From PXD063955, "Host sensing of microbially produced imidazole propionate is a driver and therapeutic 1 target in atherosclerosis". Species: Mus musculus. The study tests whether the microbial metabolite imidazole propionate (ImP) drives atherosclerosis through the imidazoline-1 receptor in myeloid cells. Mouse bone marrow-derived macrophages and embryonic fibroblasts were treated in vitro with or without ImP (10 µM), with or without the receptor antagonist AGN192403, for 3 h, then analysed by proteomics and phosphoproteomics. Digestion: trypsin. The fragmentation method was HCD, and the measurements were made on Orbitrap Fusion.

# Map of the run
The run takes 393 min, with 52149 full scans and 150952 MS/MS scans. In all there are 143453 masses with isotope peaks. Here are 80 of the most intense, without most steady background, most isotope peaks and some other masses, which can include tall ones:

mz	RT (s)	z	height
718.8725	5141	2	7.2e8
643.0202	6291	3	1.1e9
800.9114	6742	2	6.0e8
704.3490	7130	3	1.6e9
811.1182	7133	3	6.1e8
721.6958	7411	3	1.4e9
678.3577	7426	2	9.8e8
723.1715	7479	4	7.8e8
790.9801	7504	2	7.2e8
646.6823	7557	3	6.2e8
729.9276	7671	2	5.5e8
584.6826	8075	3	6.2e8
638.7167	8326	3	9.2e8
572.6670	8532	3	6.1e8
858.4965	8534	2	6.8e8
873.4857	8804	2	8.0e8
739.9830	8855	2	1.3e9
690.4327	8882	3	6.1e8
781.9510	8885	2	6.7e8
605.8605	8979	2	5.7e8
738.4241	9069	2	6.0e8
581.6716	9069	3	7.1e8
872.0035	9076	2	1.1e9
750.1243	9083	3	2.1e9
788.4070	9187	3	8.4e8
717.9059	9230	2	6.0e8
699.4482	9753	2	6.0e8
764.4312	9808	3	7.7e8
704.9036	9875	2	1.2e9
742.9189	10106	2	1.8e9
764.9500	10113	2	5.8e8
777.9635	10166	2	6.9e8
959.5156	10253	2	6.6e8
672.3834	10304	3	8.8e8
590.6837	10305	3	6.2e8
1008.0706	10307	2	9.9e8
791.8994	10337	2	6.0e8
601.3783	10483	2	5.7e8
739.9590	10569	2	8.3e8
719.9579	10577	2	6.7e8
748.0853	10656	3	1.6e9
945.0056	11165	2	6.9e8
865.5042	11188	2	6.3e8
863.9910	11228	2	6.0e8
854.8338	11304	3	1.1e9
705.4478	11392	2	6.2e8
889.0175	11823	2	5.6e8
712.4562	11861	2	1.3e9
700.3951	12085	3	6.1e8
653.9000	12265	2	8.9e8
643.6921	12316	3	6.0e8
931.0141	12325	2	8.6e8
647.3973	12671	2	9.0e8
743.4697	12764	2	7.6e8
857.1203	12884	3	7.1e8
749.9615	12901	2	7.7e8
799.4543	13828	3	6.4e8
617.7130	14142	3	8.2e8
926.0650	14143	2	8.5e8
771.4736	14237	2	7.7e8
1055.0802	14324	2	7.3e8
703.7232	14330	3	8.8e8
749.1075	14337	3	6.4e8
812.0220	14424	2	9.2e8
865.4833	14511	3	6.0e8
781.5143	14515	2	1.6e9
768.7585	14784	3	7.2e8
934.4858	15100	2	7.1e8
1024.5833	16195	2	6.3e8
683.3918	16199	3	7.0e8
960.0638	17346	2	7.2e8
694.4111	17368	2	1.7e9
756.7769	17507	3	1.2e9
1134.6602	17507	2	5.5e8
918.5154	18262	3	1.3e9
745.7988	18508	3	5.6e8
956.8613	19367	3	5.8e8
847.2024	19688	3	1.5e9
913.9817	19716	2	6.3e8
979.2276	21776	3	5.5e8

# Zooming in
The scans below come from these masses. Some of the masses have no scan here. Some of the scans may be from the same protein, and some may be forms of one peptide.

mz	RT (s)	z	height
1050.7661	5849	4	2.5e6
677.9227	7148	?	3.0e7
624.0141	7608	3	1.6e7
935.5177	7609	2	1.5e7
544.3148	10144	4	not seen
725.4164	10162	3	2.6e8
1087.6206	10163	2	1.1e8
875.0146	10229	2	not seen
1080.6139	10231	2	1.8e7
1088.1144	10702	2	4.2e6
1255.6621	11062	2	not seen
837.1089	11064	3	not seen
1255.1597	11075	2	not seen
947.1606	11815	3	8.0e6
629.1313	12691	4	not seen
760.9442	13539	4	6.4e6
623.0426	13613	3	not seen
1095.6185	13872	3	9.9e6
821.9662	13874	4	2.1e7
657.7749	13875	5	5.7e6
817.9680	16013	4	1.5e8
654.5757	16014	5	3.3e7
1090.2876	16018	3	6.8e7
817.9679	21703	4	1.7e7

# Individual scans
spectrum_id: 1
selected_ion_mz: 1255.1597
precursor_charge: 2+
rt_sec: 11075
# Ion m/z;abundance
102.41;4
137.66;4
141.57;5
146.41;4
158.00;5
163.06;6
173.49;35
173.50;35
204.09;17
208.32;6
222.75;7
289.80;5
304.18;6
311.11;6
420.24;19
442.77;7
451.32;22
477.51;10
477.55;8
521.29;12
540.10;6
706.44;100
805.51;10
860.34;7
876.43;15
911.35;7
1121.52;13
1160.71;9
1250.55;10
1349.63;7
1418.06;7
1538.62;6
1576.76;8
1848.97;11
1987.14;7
Proposed peptide: (+304.21)-DTPEENMEVNIQVPSAK(+304.21)
Probability correct: 0.99
Identified fragments: 706.44 (y4) | 451.32 (y1) | 420.24 (b1) | 876.43 (b5) | 1121.52 (b7) | 521.29 (b2) | 1250.55 (b8) | 805.51 (y5) | 1160.71 (y8) | 1576.76 (b11) | 1349.63 (b9)

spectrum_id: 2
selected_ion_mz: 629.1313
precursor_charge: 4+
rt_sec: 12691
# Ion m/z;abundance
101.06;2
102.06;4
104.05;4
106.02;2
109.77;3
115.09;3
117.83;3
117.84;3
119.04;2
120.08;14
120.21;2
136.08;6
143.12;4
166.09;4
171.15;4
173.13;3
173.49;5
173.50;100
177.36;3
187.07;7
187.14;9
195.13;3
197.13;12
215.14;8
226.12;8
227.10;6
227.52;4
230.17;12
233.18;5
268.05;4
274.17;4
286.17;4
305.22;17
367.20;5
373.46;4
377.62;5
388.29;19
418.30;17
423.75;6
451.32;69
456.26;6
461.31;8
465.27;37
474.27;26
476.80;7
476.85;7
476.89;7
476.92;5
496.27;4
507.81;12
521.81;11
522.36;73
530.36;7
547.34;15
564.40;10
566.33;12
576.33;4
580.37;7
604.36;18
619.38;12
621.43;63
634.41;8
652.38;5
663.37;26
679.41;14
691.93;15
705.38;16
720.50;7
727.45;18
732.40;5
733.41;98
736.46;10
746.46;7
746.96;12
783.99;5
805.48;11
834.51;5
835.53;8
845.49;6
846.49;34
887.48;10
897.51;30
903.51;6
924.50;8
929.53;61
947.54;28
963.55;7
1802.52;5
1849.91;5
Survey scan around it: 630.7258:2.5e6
Proposed peptide: (+304.21)-LEGELTLADK(+304.21)DVVAK(+304.21)
Probability correct: 0.99
Identified fragments: 733.41 (b4) | 522.36 (y2) | 451.32 (y1) | 621.43 (y3) | 929.53 (b6-H2O) | 846.49 (b5) | 897.51 (b11^2) | 947.54 (b6) | 663.37 (internal-DK(+304.21)D) | 727.45 (y8^2) | 604.36 (b3) | 305.22 (intact tag) | 418.30 (b1) | 691.93 (y7^2) | 547.34 (b2) | 619.38 (internal-ADK(+304.21)) | 197.13 (internal-LT-H2O) | 187.14 (internal-LT-CO) | 215.14 (internal-LT) | 634.41 (y6^2) | 835.53 (y5) | 187.07 (internal-EG) | 720.50 (y4) | 783.99 (y9^2) | 834.51 (y10^2) | 102.06 (E immonium)

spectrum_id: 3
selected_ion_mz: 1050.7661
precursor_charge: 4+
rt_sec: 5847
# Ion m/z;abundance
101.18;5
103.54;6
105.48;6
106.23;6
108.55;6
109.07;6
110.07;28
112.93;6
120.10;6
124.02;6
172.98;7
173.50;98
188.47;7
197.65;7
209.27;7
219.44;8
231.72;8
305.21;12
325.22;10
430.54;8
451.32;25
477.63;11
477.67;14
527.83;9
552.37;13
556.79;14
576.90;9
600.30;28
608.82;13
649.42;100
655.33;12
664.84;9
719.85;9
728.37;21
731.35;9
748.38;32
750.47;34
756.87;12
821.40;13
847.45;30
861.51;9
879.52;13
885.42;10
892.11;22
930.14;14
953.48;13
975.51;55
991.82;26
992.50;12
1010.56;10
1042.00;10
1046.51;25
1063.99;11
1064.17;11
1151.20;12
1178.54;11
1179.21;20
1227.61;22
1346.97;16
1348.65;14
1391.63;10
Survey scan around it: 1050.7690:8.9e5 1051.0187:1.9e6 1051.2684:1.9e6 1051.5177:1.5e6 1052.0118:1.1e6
Proposed peptide: (+304.21)-GEEGAVQHSQQGQENQDK(+304.21)DIADGC(+57.02)METPTK(+304.21)
Probability correct: 0.99
Identified fragments: 649.42 (y3) | 975.51 (b7) | 750.47 (y4) | 748.38 (b5) | 847.45 (b6) | 600.30 (b9^2) | 110.07 (H immonium) | 991.82 (b22^3) | 1046.51 (p-NH3^4) | 451.32 (y1) | 1227.61 (y8) | 892.11 (b19^3) | 728.37 (b11^2) | 556.79 (b8^2) | 879.52 (y5) | 953.48 (b21^3) | 821.40 (y12^2) | 552.37 (y2) | 756.87 (b12^2) | 305.21 (intact tag) | 655.33 (b10-H2O^2) | 1064.17 (b24^3) | 1063.99 (b17^2) | 325.22 (y3^2) | 1010.56 (y6) | 885.42 (b14^2) | 861.51 (y5-H2O) | 719.85 (b11-NH3^2)

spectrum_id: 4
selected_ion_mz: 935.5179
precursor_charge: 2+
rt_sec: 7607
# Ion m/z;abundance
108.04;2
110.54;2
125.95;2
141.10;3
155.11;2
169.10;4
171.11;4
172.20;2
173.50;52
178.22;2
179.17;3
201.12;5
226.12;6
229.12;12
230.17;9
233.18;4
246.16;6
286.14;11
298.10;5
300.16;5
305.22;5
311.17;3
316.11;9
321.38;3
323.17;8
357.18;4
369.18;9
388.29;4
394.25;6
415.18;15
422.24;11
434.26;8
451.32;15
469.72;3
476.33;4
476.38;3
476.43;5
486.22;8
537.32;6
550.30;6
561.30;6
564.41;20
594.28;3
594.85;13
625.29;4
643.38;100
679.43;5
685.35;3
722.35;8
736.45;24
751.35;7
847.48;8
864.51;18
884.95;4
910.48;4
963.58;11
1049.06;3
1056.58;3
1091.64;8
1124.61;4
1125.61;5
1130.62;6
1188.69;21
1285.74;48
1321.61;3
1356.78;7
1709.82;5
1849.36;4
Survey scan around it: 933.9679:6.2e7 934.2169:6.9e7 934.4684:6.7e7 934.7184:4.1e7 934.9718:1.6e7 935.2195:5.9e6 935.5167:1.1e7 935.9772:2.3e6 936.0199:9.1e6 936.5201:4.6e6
Proposed peptide: VEADVAPPQVQGDLK(+304.21)
Probability correct: 0.99
Identified fragments: 643.38 (y9^2) | 1285.74 (y9) | 736.45 (y4) | 1188.69 (y8) | 564.41 (y2) | 864.51 (y5) | 451.32 (y1) | 415.18 (b4) | 594.85 (y8^2) | 229.12 (b2) | 286.14 (internal-ADV) | 963.58 (y6) | 422.24 (internal-PPQV) | 316.11 (internal-EAD) | 323.17 (internal-PPQ) | 1091.64 (y7) | 847.48 (y5-NH3) | 1356.78 (y10) | 550.30 (internal-PPQVQ) | 537.32 (y7-H2O^2) | 226.12 (internal-PQ) | 300.16 (b3) | 201.12 (a2) | 298.10 (internal-EAD-H2O) | 679.43 (y3) | 305.22 (intact tag) | 169.10 (internal-AP) | 171.11 (internal-VA) | 357.18 (internal-ADVA) | 625.29 (internal-PQVQGD) | 141.10 (internal-AP-CO)

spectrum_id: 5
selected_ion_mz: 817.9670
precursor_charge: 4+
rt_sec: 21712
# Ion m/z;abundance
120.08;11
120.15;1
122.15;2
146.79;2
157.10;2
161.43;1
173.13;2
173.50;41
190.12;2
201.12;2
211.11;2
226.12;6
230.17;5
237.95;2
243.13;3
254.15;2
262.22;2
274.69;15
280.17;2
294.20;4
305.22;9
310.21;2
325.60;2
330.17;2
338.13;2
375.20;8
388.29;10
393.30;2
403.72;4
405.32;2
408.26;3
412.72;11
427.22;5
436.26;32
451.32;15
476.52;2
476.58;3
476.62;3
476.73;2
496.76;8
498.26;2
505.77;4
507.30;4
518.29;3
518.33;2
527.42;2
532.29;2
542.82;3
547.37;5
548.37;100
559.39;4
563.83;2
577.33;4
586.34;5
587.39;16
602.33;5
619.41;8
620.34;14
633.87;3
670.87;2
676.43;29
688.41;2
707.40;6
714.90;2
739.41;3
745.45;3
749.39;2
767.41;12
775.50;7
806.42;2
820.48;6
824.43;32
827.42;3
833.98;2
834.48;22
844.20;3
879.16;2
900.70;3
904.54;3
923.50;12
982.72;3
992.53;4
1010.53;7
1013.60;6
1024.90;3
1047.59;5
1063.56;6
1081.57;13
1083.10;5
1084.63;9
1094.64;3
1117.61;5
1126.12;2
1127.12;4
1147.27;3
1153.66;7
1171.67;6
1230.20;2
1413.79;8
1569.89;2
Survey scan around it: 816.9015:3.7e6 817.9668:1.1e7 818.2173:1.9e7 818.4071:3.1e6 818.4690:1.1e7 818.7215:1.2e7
Proposed peptide: (+304.21)-MPSFGVSAPGK(+304.21)PSLEASLEVGAPK(+304.21)
Probability correct: 0.99
Identified fragments: 548.37 (y2) | 436.26 (b1) | 824.43 (b5) | 676.43 (y4) | 834.48 (b11^2) | 587.39 (internal-PGK(+304.21)) | 451.32 (y1) | 274.69 (y2^2) | 620.34 (b3) | 1081.57 (b8) | 767.41 (b4) | 923.50 (b6) | 120.08 (F immonium) | 305.22 (intact tag) | 619.41 (y3) | 1010.53 (b7) | 775.50 (y5) | 226.12 (internal-APG) | 1063.56 (b8-H2O) | 427.22 (internal-PSLE) | 602.33 (b3-H2O) | 1117.61 (b17-H2O^2) | 1047.59 (b15^2) | 1083.10 (b16^2) | 992.53 (b7-H2O) | 243.13 (internal-LE) | 904.54 (y6) | 1094.64 (y16^2) | 739.41 (a4) | 408.26 (a1) | 201.12 (internal-SL) | 173.13 (internal-SL-CO) | 806.42 (b5-H2O) | 749.39 (b4-H2O) | 310.21 (y3^2) | 330.17 (internal-SLE) | 157.10 (internal-GV)

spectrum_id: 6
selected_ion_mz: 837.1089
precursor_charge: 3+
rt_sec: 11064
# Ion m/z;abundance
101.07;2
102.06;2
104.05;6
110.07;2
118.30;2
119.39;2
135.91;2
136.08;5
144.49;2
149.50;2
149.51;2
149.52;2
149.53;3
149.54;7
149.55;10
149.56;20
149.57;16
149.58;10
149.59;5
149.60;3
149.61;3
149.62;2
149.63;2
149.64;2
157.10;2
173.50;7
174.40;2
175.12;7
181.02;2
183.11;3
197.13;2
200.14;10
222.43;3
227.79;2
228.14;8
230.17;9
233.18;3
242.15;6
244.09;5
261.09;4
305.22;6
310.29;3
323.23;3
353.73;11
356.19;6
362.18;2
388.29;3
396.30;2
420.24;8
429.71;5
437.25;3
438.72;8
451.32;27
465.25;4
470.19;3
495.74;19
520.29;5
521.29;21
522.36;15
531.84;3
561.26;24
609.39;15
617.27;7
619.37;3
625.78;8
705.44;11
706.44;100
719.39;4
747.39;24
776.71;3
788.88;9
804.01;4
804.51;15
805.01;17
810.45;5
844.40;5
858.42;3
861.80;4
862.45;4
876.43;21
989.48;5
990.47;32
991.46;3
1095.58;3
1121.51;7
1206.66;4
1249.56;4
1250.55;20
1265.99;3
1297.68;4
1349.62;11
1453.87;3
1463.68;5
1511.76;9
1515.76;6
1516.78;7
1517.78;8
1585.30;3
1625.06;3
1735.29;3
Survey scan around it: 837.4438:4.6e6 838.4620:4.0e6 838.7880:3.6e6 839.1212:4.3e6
Same neutral mass as scan 1, in a different charge state and at about the same time. Recurring here: scan 1's b1, b2, b5, b7, b8, b9, y1 and y4.
Proposed peptide: (+304.21)-DTPEENMEVNIQVPSAK(+304.21)
Probability correct: 0.99
Identified fragments: 706.44 (y4) | 990.47 (b6) | 451.32 (y1) | 747.39 (b4) | 876.43 (b5) | 521.29 (b2) | 1250.55 (b8) | 609.39 (y3) | 522.36 (y2) | 1349.62 (b9) | 353.73 (y4^2) | 200.14 (internal-NI-CO) | 228.14 (internal-NI) | 420.24 (b1) | 1121.51 (b7) | 305.22 (intact tag) | 242.15 (internal-IQ) | 104.05 (M immonium) | 356.19 (internal-NIQ) | 244.09 (internal-EN) | 1463.68 (b10) | 261.09 (internal-ME) | 719.39 (a4) | 470.19 (internal-PEEN) | 858.42 (b5-H2O) | 102.06 (E immonium) | 197.13 (internal-VP) | 101.07 (Q immonium)

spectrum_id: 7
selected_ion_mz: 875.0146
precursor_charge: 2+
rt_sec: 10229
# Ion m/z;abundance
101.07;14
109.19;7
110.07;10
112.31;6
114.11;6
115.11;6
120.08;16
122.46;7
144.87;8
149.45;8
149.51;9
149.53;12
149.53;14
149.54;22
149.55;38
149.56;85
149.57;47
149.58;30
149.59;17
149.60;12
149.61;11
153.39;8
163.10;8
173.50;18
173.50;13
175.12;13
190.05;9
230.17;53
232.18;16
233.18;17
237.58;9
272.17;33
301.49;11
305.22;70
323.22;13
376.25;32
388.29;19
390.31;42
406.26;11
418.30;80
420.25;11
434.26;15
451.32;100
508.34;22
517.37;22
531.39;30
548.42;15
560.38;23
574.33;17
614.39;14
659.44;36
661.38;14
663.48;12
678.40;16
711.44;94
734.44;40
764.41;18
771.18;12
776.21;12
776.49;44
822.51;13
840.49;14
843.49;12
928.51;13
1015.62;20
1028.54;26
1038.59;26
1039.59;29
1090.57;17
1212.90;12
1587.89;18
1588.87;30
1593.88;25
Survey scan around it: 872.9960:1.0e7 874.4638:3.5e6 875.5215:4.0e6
Proposed peptide: (+304.21)-ILQYSEPYK(+304.21)
Probability correct: 0.90
Identified fragments: 451.32 (y1) | 711.44 (y3) | 418.30 (b1) | 305.22 (intact tag) | 390.31 (a1) | 659.44 (b3) | 531.39 (b2) | 1039.59 (b6 M+1) | 1038.59 (b6) | 1090.57 (y6) | 101.07 (Q immonium) | 840.49 (y4) | 614.39 (y2) | 822.51 (b4)

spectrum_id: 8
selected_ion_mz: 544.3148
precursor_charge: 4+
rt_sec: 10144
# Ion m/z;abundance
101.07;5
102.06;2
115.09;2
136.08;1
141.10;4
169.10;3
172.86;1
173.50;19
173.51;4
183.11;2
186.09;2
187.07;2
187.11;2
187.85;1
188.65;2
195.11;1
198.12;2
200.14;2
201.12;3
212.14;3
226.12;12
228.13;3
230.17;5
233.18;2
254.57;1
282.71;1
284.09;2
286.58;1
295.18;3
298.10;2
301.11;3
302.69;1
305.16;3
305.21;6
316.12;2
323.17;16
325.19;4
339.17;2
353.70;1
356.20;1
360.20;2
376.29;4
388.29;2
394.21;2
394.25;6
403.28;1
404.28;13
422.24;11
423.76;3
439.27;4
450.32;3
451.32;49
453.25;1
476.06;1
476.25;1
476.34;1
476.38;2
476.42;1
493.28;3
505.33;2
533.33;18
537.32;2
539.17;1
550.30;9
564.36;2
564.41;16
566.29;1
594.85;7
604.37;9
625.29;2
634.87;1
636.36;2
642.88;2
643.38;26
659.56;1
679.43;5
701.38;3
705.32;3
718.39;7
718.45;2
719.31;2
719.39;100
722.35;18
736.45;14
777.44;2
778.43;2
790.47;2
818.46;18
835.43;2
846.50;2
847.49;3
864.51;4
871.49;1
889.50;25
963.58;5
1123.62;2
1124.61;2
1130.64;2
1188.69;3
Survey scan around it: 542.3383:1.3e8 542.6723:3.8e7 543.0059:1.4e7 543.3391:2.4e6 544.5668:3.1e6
Relative to scan 4, the neutral mass is about 304.21 Da heavier. Recurring here: scan 4's y2, y3, y4, y5, y6, y8, y8^2 and y9^2. Moved by the same mass: scan 4's b2 to 533.33, b3 to 604.37, b4 to 719.39.
Proposed peptide: (+304.21)-VEADVAPPQVQGDLK(+304.21)
Probability correct: 0.99
Identified fragments: 719.39 (b4) | 451.32 (y1) | 643.38 (y9^2) | 889.50 (b6) | 818.46 (b5) | 533.33 (b2) | 323.17 (internal-PPQ) | 564.41 (y2) | 736.45 (y4) | 404.28 (b1) | 226.12 (internal-PQ) | 422.24 (internal-PPQV) | 604.37 (b3) | 550.30 (internal-PPQVQ) | 594.85 (y8^2) | 305.21 (intact tag) | 963.58 (y6) | 679.43 (y3) | 101.07 (Q immonium) | 864.51 (y5) | 376.29 (a1) | 325.19 (internal-PQV) | 141.10 (internal-AP-CO) | 423.76 (y5-H2O^2) | 847.49 (y5-NH3) | 701.38 (b4-H2O) | 301.11 (internal-QGD) | 169.10 (internal-AP) | 228.13 (internal-QV) | 1188.69 (y8) | 187.07 (internal-AD) | 505.33 (a2) | 198.12 (internal-PQ-CO) | 625.29 (internal-PQVQGD) | 790.47 (a5) | 102.06 (E immonium) | 846.50 (y5-H2O) | 298.10 (internal-EAD-H2O) | 186.09 (internal-QG) | 316.12 (internal-EAD) | 537.32 (y7-H2O^2) | 200.14 (internal-QV-CO) | 718.45 (y4-H2O) | 394.21 (internal-APPQ) | 777.44 (y12-NH3^2) | 634.87 (y9-NH3^2) | 871.49 (b6-H2O) | 282.71 (y2^2) | 453.25 (internal-PQVQ) | 195.11 (internal-PP)

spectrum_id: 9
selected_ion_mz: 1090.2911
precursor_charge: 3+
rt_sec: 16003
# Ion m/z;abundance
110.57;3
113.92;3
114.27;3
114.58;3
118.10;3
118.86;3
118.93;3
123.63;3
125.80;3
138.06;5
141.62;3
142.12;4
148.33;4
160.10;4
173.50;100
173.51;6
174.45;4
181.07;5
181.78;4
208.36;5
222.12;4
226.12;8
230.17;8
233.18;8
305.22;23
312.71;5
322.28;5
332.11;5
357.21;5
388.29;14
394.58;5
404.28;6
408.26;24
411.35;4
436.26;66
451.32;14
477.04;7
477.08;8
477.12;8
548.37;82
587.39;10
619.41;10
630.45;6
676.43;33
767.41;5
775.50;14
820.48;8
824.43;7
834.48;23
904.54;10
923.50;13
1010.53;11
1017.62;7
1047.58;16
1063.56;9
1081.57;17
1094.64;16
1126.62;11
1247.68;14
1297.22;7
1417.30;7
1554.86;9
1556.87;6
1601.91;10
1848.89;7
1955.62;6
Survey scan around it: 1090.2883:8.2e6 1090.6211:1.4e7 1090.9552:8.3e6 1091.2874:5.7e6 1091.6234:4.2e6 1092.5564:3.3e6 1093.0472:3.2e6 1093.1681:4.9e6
Same neutral mass as scan 5, at another charge, but 95 min earlier. Shared peaks include that scan's b15^2, y1, y2, y3, y4, y5, y6 and y16^2.
Proposed peptide: (+304.21)-MPSFGVSAPGK(+304.21)PSLEASLEVGAPK(+304.21)
Probability correct: 0.99
Identified fragments: 548.37 (y2) | 436.26 (b1) | 676.43 (y4) | 408.26 (a1) | 834.48 (b11^2) | 305.22 (intact tag) | 1081.57 (b8) | 1047.58 (b15^2) | 1094.64 (y16^2) | 1247.68 (b19^2) | 775.50 (y5) | 451.32 (y1) | 923.50 (b6) | 1010.53 (b7) | 1126.62 (b17^2) | 587.39 (internal-PGK(+304.21)) | 1601.91 (y13) | 904.54 (y6) | 619.41 (y3) | 1063.56 (b8-H2O) | 226.12 (internal-APG) | 1417.30 (y23^2) | 824.43 (b5) | 1297.22 (b20^2) | 1017.62 (y7) | 767.41 (b4)

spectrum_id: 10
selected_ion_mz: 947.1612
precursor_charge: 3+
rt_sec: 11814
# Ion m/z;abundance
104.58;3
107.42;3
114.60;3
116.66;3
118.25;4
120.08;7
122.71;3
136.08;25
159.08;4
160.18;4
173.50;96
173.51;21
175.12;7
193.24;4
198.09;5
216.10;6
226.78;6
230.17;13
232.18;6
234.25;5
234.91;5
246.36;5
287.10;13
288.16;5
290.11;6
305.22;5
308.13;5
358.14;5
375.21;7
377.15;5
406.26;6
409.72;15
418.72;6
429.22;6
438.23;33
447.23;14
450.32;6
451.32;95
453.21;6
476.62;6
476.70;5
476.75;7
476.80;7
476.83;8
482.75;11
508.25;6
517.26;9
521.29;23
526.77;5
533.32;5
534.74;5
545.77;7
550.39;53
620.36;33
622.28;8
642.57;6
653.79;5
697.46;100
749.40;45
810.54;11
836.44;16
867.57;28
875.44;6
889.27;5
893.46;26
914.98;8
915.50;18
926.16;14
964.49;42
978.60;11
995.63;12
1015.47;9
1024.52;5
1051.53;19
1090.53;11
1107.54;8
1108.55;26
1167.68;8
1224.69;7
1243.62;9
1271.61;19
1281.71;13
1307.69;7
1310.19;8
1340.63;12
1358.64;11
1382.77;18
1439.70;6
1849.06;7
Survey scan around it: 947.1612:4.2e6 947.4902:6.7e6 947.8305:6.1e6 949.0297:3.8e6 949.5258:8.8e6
Proposed peptide: (+304.21)-TDVESGASGYSVTGGGDQGIFVK(+304.21)
Probability correct: 0.99
Identified fragments: 697.46 (y3) | 451.32 (y1) | 550.39 (y2) | 749.40 (b4) | 964.49 (b7) | 620.36 (b3) | 867.57 (y5) | 893.46 (b6) | 1108.55 (b9) | 136.08 (Y immonium) | 521.29 (b2) | 1051.53 (b8) | 1271.61 (b10) | 1382.77 (y11) | 836.44 (b5) | 1281.71 (y10) | 287.10 (internal-GGGD) | 1340.63 (b11-H2O) | 995.63 (y6) | 1090.53 (b9-H2O) | 810.54 (y4) | 978.60 (y6-NH3) | 1358.64 (b11) | 1243.62 (a10) | 1167.68 (y8) | 120.08 (F immonium) | 1224.69 (y9) | 1439.70 (b12-H2O) | 875.44 (b6-H2O) | 216.10 (internal-SGA) | 290.11 (internal-SGY-H2O) | 406.26 (b1) | 358.14 (internal-GGDQ) | 288.16 (internal-SVT) | 308.13 (internal-SGY) | 305.22 (intact tag) | 198.09 (internal-SGA-H2O) | 159.08 (internal-AS)

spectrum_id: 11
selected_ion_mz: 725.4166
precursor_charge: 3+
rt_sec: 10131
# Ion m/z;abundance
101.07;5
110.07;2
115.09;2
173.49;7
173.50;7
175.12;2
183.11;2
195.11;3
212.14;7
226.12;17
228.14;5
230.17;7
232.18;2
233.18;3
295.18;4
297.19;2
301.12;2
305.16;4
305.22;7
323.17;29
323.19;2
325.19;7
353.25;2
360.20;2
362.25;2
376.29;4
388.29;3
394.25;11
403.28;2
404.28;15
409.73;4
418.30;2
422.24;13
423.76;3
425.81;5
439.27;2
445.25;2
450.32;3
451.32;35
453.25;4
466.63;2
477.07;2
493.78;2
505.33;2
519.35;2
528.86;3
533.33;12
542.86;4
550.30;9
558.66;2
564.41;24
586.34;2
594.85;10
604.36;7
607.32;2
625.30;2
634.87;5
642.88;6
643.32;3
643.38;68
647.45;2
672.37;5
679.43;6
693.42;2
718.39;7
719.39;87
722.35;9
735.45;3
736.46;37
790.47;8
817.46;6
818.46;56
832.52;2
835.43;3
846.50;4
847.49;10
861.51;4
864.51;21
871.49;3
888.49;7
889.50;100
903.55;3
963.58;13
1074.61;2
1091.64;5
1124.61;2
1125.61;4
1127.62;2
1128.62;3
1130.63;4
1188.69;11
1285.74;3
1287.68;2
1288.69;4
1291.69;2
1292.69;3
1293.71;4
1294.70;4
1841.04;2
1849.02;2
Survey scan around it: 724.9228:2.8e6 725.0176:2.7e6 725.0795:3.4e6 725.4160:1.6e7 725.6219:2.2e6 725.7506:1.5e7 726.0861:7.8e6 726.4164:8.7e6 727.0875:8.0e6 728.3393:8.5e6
Same neutral mass as scan 8, in a different charge state and at about the same time. Shared peaks include that scan's y2, y3, y4, y5, y6, y8, y8^2 and y9^2.
Proposed peptide: (+304.21)-VEADVAPPQVQGDLK(+304.21)
Probability correct: 0.99
Identified fragments: 889.50 (b6) | 719.39 (b4) | 643.38 (y9^2) | 818.46 (b5) | 736.46 (y4) | 451.32 (y1) | 323.17 (internal-PPQ) | 564.41 (y2) | 864.51 (y5) | 226.12 (internal-PQ) | 404.28 (b1) | 963.58 (y6) | 422.24 (internal-PPQV) | 533.33 (b2) | 1188.69 (y8) | 847.49 (y5-NH3) | 594.85 (y8^2) | 550.30 (internal-PPQVQ) | 790.47 (a5) | 305.22 (intact tag) | 604.36 (b3) | 325.19 (internal-PQV) | 679.43 (y3) | 101.07 (Q immonium) | 1091.64 (y7) | 228.14 (internal-QV) | 634.87 (y9-NH3^2) | 861.51 (a6) | 1294.70 (b10-NH3 M+1) | 1293.71 (b10-NH3) | 846.50 (y5-H2O) | 376.29 (a1) | 453.25 (internal-PQVQ) | 195.11 (internal-PP) | 423.76 (y5-H2O^2) | 1285.74 (y9) | 871.49 (b6-H2O) | 301.12 (internal-QGD) | 1074.61 (y7-NH3) | 505.33 (a2) | 625.30 (internal-PQVQGD)

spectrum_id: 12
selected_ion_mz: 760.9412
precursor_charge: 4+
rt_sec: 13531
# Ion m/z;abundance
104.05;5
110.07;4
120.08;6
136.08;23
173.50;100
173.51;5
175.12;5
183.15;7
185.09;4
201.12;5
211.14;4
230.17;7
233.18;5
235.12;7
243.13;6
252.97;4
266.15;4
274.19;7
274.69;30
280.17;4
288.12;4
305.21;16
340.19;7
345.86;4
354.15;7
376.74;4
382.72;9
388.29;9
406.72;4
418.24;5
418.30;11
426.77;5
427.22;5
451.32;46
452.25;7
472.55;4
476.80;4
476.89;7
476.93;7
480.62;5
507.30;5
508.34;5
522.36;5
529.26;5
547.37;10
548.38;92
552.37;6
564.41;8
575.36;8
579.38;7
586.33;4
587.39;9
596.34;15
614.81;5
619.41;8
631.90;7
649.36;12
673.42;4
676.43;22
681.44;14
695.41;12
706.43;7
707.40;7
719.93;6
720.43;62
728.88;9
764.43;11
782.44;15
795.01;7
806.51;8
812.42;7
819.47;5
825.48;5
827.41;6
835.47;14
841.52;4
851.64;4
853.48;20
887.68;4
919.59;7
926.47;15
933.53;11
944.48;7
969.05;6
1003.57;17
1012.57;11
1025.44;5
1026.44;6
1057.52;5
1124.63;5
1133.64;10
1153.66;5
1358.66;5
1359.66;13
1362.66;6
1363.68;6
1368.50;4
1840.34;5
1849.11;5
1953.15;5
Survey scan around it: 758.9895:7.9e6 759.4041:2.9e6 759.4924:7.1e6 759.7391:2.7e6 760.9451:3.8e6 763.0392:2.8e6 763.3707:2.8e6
Relative to scan 5, this peptide measures about 228.10 Da lighter. The peaks in common include that scan's y1, y2, y2^2, y3 and y4. Shifted by that mass, divided by the ion's charge: scan 5's b5 to 596.34 (b3 here), b6 to 695.41 (b4 here), b7 to 782.44 (b5 here), b8 to 853.48 (b6 here), b11^2 to 720.43 (b9^2 here).
Proposed peptide: (+304.21)-SFGVSAPGK(+304.21)PSLEASLEVGAPK(+304.21)
Probability correct: 0.99
Identified fragments: 548.38 (y2) | 720.43 (b9^2) | 451.32 (y1) | 274.69 (y2^2) | 676.43 (y4) | 853.48 (b6) | 1003.57 (b15-H2O^2) | 305.21 (intact tag) | 596.34 (b3) | 782.44 (b5) | 835.47 (b6-H2O) | 695.41 (b4) | 764.43 (b5-H2O) | 1012.57 (b15^2) | 933.53 (b13^2) | 1133.64 (b17^2) | 587.39 (internal-PGK(+304.21)) | 619.41 (y3) | 120.08 (F immonium) | 969.05 (b14^2) | 825.48 (a6) | 427.22 (internal-PSLE) | 1124.63 (b17-H2O^2) | 288.12 (internal-EAS)

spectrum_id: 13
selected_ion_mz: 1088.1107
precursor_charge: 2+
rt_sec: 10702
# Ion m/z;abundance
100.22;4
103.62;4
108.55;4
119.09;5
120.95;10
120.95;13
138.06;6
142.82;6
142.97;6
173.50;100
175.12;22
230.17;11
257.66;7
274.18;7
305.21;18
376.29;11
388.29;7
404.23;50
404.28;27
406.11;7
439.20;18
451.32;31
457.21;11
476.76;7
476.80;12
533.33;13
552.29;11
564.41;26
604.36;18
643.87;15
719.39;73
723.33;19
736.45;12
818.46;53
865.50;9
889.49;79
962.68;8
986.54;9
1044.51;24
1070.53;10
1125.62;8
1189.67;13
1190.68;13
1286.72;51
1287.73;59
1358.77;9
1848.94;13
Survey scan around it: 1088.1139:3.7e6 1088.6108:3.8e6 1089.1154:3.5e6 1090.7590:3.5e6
Relative to scan 8, this peptide measures about 0.98 Da heavier. The peaks in common include scan 8's b2, b3, b4, b5, b6, y1, y2 and y4. Shifted by that mass, divided by the ion's charge: scan 8's y5 to 865.50, y8 to 1189.67, y9^2 to 643.87.
Proposed peptide: (+304.21)-VEADVAPPQVQ(+0.98)GDLK(+304.21)
Probability correct: 0.98
Identified fragments: 889.49 (b6) | 719.39 (b4) | 1287.73 (y9 M+1) | 818.46 (b5) | 1286.72 (y9) | 451.32 (y1) | 404.28 (b1) | 564.41 (y2) | 305.21 (intact tag) | 604.36 (b3) | 643.87 (y9^2) | 533.33 (b2) | 1190.68 (y8 M+1) | 1189.67 (y8) | 736.45 (y4) | 376.29 (a1) | 986.54 (b7) | 865.50 (y5)

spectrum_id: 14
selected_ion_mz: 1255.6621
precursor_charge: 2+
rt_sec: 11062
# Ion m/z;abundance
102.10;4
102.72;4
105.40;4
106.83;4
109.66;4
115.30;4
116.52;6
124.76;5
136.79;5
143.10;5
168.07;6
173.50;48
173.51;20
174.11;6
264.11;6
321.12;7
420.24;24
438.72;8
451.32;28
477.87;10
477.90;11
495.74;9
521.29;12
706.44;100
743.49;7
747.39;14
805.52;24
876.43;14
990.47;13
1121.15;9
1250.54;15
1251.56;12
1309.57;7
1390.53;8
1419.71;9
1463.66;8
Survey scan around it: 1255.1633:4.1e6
Proposed peptide: (+304.21)-DTPEENMEVNIQVPSAK(+304.21) selected as M+1
Probability correct: 0.99
Identified fragments: 706.44 (y4) | 451.32 (y1) | 805.52 (y5) | 420.24 (b1) | 1250.54 (b8) | 747.39 (b4) | 876.43 (b5) | 990.47 (b6) | 521.29 (b2) | 1463.66 (b10)

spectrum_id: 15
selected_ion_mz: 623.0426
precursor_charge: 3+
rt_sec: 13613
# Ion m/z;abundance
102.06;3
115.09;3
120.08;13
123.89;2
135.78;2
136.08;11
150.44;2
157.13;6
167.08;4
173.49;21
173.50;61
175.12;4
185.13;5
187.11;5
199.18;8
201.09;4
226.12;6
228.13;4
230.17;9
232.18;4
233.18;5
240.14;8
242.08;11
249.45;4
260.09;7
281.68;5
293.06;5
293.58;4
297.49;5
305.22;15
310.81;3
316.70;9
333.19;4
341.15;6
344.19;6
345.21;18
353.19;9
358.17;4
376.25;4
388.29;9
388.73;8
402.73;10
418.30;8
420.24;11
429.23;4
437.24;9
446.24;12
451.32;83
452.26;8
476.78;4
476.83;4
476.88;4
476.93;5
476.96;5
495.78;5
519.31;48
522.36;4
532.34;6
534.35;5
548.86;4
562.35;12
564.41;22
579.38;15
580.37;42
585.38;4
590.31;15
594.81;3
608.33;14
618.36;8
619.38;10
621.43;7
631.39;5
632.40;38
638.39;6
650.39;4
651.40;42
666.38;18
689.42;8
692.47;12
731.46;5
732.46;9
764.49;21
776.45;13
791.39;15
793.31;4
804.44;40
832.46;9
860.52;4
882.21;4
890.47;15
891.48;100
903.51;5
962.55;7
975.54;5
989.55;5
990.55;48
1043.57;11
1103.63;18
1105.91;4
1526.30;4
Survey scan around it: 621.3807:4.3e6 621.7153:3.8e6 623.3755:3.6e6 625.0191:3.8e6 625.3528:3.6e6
Proposed peptide: (+304.21)-DVIGSDVLLAEK(+304.21)
Probability correct: 0.99
Identified fragments: 891.48 (b6) | 451.32 (y1) | 519.31 (b2) | 990.55 (b7) | 651.40 (y3) | 580.37 (y2) | 632.40 (b3) | 764.49 (y4) | 1103.63 (b8) | 305.22 (intact tag) | 776.45 (b5) | 562.35 (y2-H2O) | 420.24 (b1) | 242.08 (internal-GSD-H2O) | 689.42 (b4) | 618.36 (y9^2) | 260.09 (internal-GSD) | 962.55 (a7) | 157.13 (internal-LA-CO) | 281.68 (y2-H2O^2) | 185.13 (internal-LA) | 201.09 (internal-AE) | 102.06 (E immonium)

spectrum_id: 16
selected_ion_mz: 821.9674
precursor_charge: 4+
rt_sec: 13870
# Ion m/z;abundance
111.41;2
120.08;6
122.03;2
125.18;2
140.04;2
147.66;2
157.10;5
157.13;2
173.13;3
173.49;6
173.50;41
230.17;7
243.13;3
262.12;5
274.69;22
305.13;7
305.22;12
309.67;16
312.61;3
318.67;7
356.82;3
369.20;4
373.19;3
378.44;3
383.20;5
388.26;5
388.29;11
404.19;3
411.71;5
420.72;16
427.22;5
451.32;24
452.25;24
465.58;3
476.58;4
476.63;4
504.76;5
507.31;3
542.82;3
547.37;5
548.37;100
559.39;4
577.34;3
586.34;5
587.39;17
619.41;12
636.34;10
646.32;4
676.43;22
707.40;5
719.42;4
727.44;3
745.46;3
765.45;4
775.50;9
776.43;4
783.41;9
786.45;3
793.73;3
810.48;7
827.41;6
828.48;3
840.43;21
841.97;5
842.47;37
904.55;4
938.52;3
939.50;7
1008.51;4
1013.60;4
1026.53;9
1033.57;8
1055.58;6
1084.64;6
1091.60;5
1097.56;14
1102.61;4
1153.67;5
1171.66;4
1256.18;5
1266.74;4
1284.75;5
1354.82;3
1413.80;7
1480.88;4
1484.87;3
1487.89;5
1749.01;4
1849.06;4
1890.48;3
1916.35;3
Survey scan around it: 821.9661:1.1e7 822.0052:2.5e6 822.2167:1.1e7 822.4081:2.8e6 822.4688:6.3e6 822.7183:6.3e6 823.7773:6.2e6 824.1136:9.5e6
Against scan 9, this peptide measures about 15.99 Da heavier. Shared peaks include scan 9's y1, y2, y3, y4, y5 and y6. Moved by the same mass: that scan's b1 to 452.25, b4 to 783.41, b5 to 840.43, b6 to 939.50, b7 to 1026.53.
Proposed peptide: (+304.21)-M(+15.99)PSFGVSAPGK(+304.21)PSLEASLEVGAPK(+304.21)
Probability correct: 0.99
Identified fragments: 548.37 (y2) | 842.47 (b11^2) | 452.25 (b1) | 451.32 (y1) | 676.43 (y4) | 274.69 (y2^2) | 840.43 (b5) | 587.39 (internal-PGK(+304.21)) | 1097.56 (b8) | 619.41 (y3) | 305.22 (intact tag) | 636.34 (b3) | 783.41 (b4) | 775.50 (y5) | 1026.53 (b7) | 1033.57 (b8-CH4SO) | 939.50 (b6) | 1055.58 (b15^2) | 120.08 (F immonium) | 427.22 (internal-PSLE) | 388.26 (y5^2) | 157.10 (internal-GV) | 904.55 (y6) | 776.43 (b5-CH4SO) | 243.13 (internal-LE)

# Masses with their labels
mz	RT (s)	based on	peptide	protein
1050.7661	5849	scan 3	(+304.21)-GEEGAVQHSQQGQENQDK(+304.21)DIADGC(+57.02)METPTK(+304.21)	Ahnak2
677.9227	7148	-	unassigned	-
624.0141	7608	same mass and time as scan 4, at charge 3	VEADVAPPQVQGDLK(+304.21)	Ahnak2
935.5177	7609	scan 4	VEADVAPPQVQGDLK(+304.21)	Ahnak2
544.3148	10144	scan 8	(+304.21)-VEADVAPPQVQGDLK(+304.21)	Ahnak2
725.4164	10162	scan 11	(+304.21)-VEADVAPPQVQGDLK(+304.21)	Ahnak2
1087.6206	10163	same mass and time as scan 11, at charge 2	(+304.21)-VEADVAPPQVQGDLK(+304.21)	Ahnak2
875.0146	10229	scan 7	(+304.21)-ILQYSEPYK(+304.21)	Ahnak2
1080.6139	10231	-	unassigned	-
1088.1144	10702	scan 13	(+304.21)-VEADVAPPQVQ(+0.98)GDLK(+304.21)	Ahnak2
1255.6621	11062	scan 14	(+304.21)-DTPEENMEVNIQVPSAK(+304.21) selected as M+1	Ahnak2
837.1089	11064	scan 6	(+304.21)-DTPEENMEVNIQVPSAK(+304.21)	Ahnak2
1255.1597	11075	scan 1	(+304.21)-DTPEENMEVNIQVPSAK(+304.21)	Ahnak2
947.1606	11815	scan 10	(+304.21)-TDVESGASGYSVTGGGDQGIFVK(+304.21)	Ahnak2
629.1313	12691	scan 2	(+304.21)-LEGELTLADK(+304.21)DVVAK(+304.21)	Ahnak2
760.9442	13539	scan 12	(+304.21)-SFGVSAPGK(+304.21)PSLEASLEVGAPK(+304.21)	Ahnak2
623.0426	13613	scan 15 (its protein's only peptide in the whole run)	(+304.21)-DVIGSDVLLAEK(+304.21)	Tbc1d25 (rests on one peptide)
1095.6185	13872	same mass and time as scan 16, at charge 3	(+304.21)-M(+15.99)PSFGVSAPGK(+304.21)PSLEASLEVGAPK(+304.21)	Ahnak2
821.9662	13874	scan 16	(+304.21)-M(+15.99)PSFGVSAPGK(+304.21)PSLEASLEVGAPK(+304.21)	Ahnak2
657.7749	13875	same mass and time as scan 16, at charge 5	(+304.21)-M(+15.99)PSFGVSAPGK(+304.21)PSLEASLEVGAPK(+304.21)	Ahnak2
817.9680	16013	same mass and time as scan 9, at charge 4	(+304.21)-MPSFGVSAPGK(+304.21)PSLEASLEVGAPK(+304.21)	Ahnak2
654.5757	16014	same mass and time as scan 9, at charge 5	(+304.21)-MPSFGVSAPGK(+304.21)PSLEASLEVGAPK(+304.21)	Ahnak2
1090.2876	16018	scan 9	(+304.21)-MPSFGVSAPGK(+304.21)PSLEASLEVGAPK(+304.21)	Ahnak2
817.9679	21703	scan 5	(+304.21)-MPSFGVSAPGK(+304.21)PSLEASLEVGAPK(+304.21)	Ahnak2

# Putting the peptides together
- Scans 1, 2, 3, 4, 5, 6, 7, 8, 9, 10, 11, 12, 13, 14 and 16: 8 peptides of AHNAK nucleoprotein 2 (Ahnak2, A0A7N9VR94). These scans cover residues 113-135, 173-181, 195-224, 459-490 and 501-539 of its 3501 residues.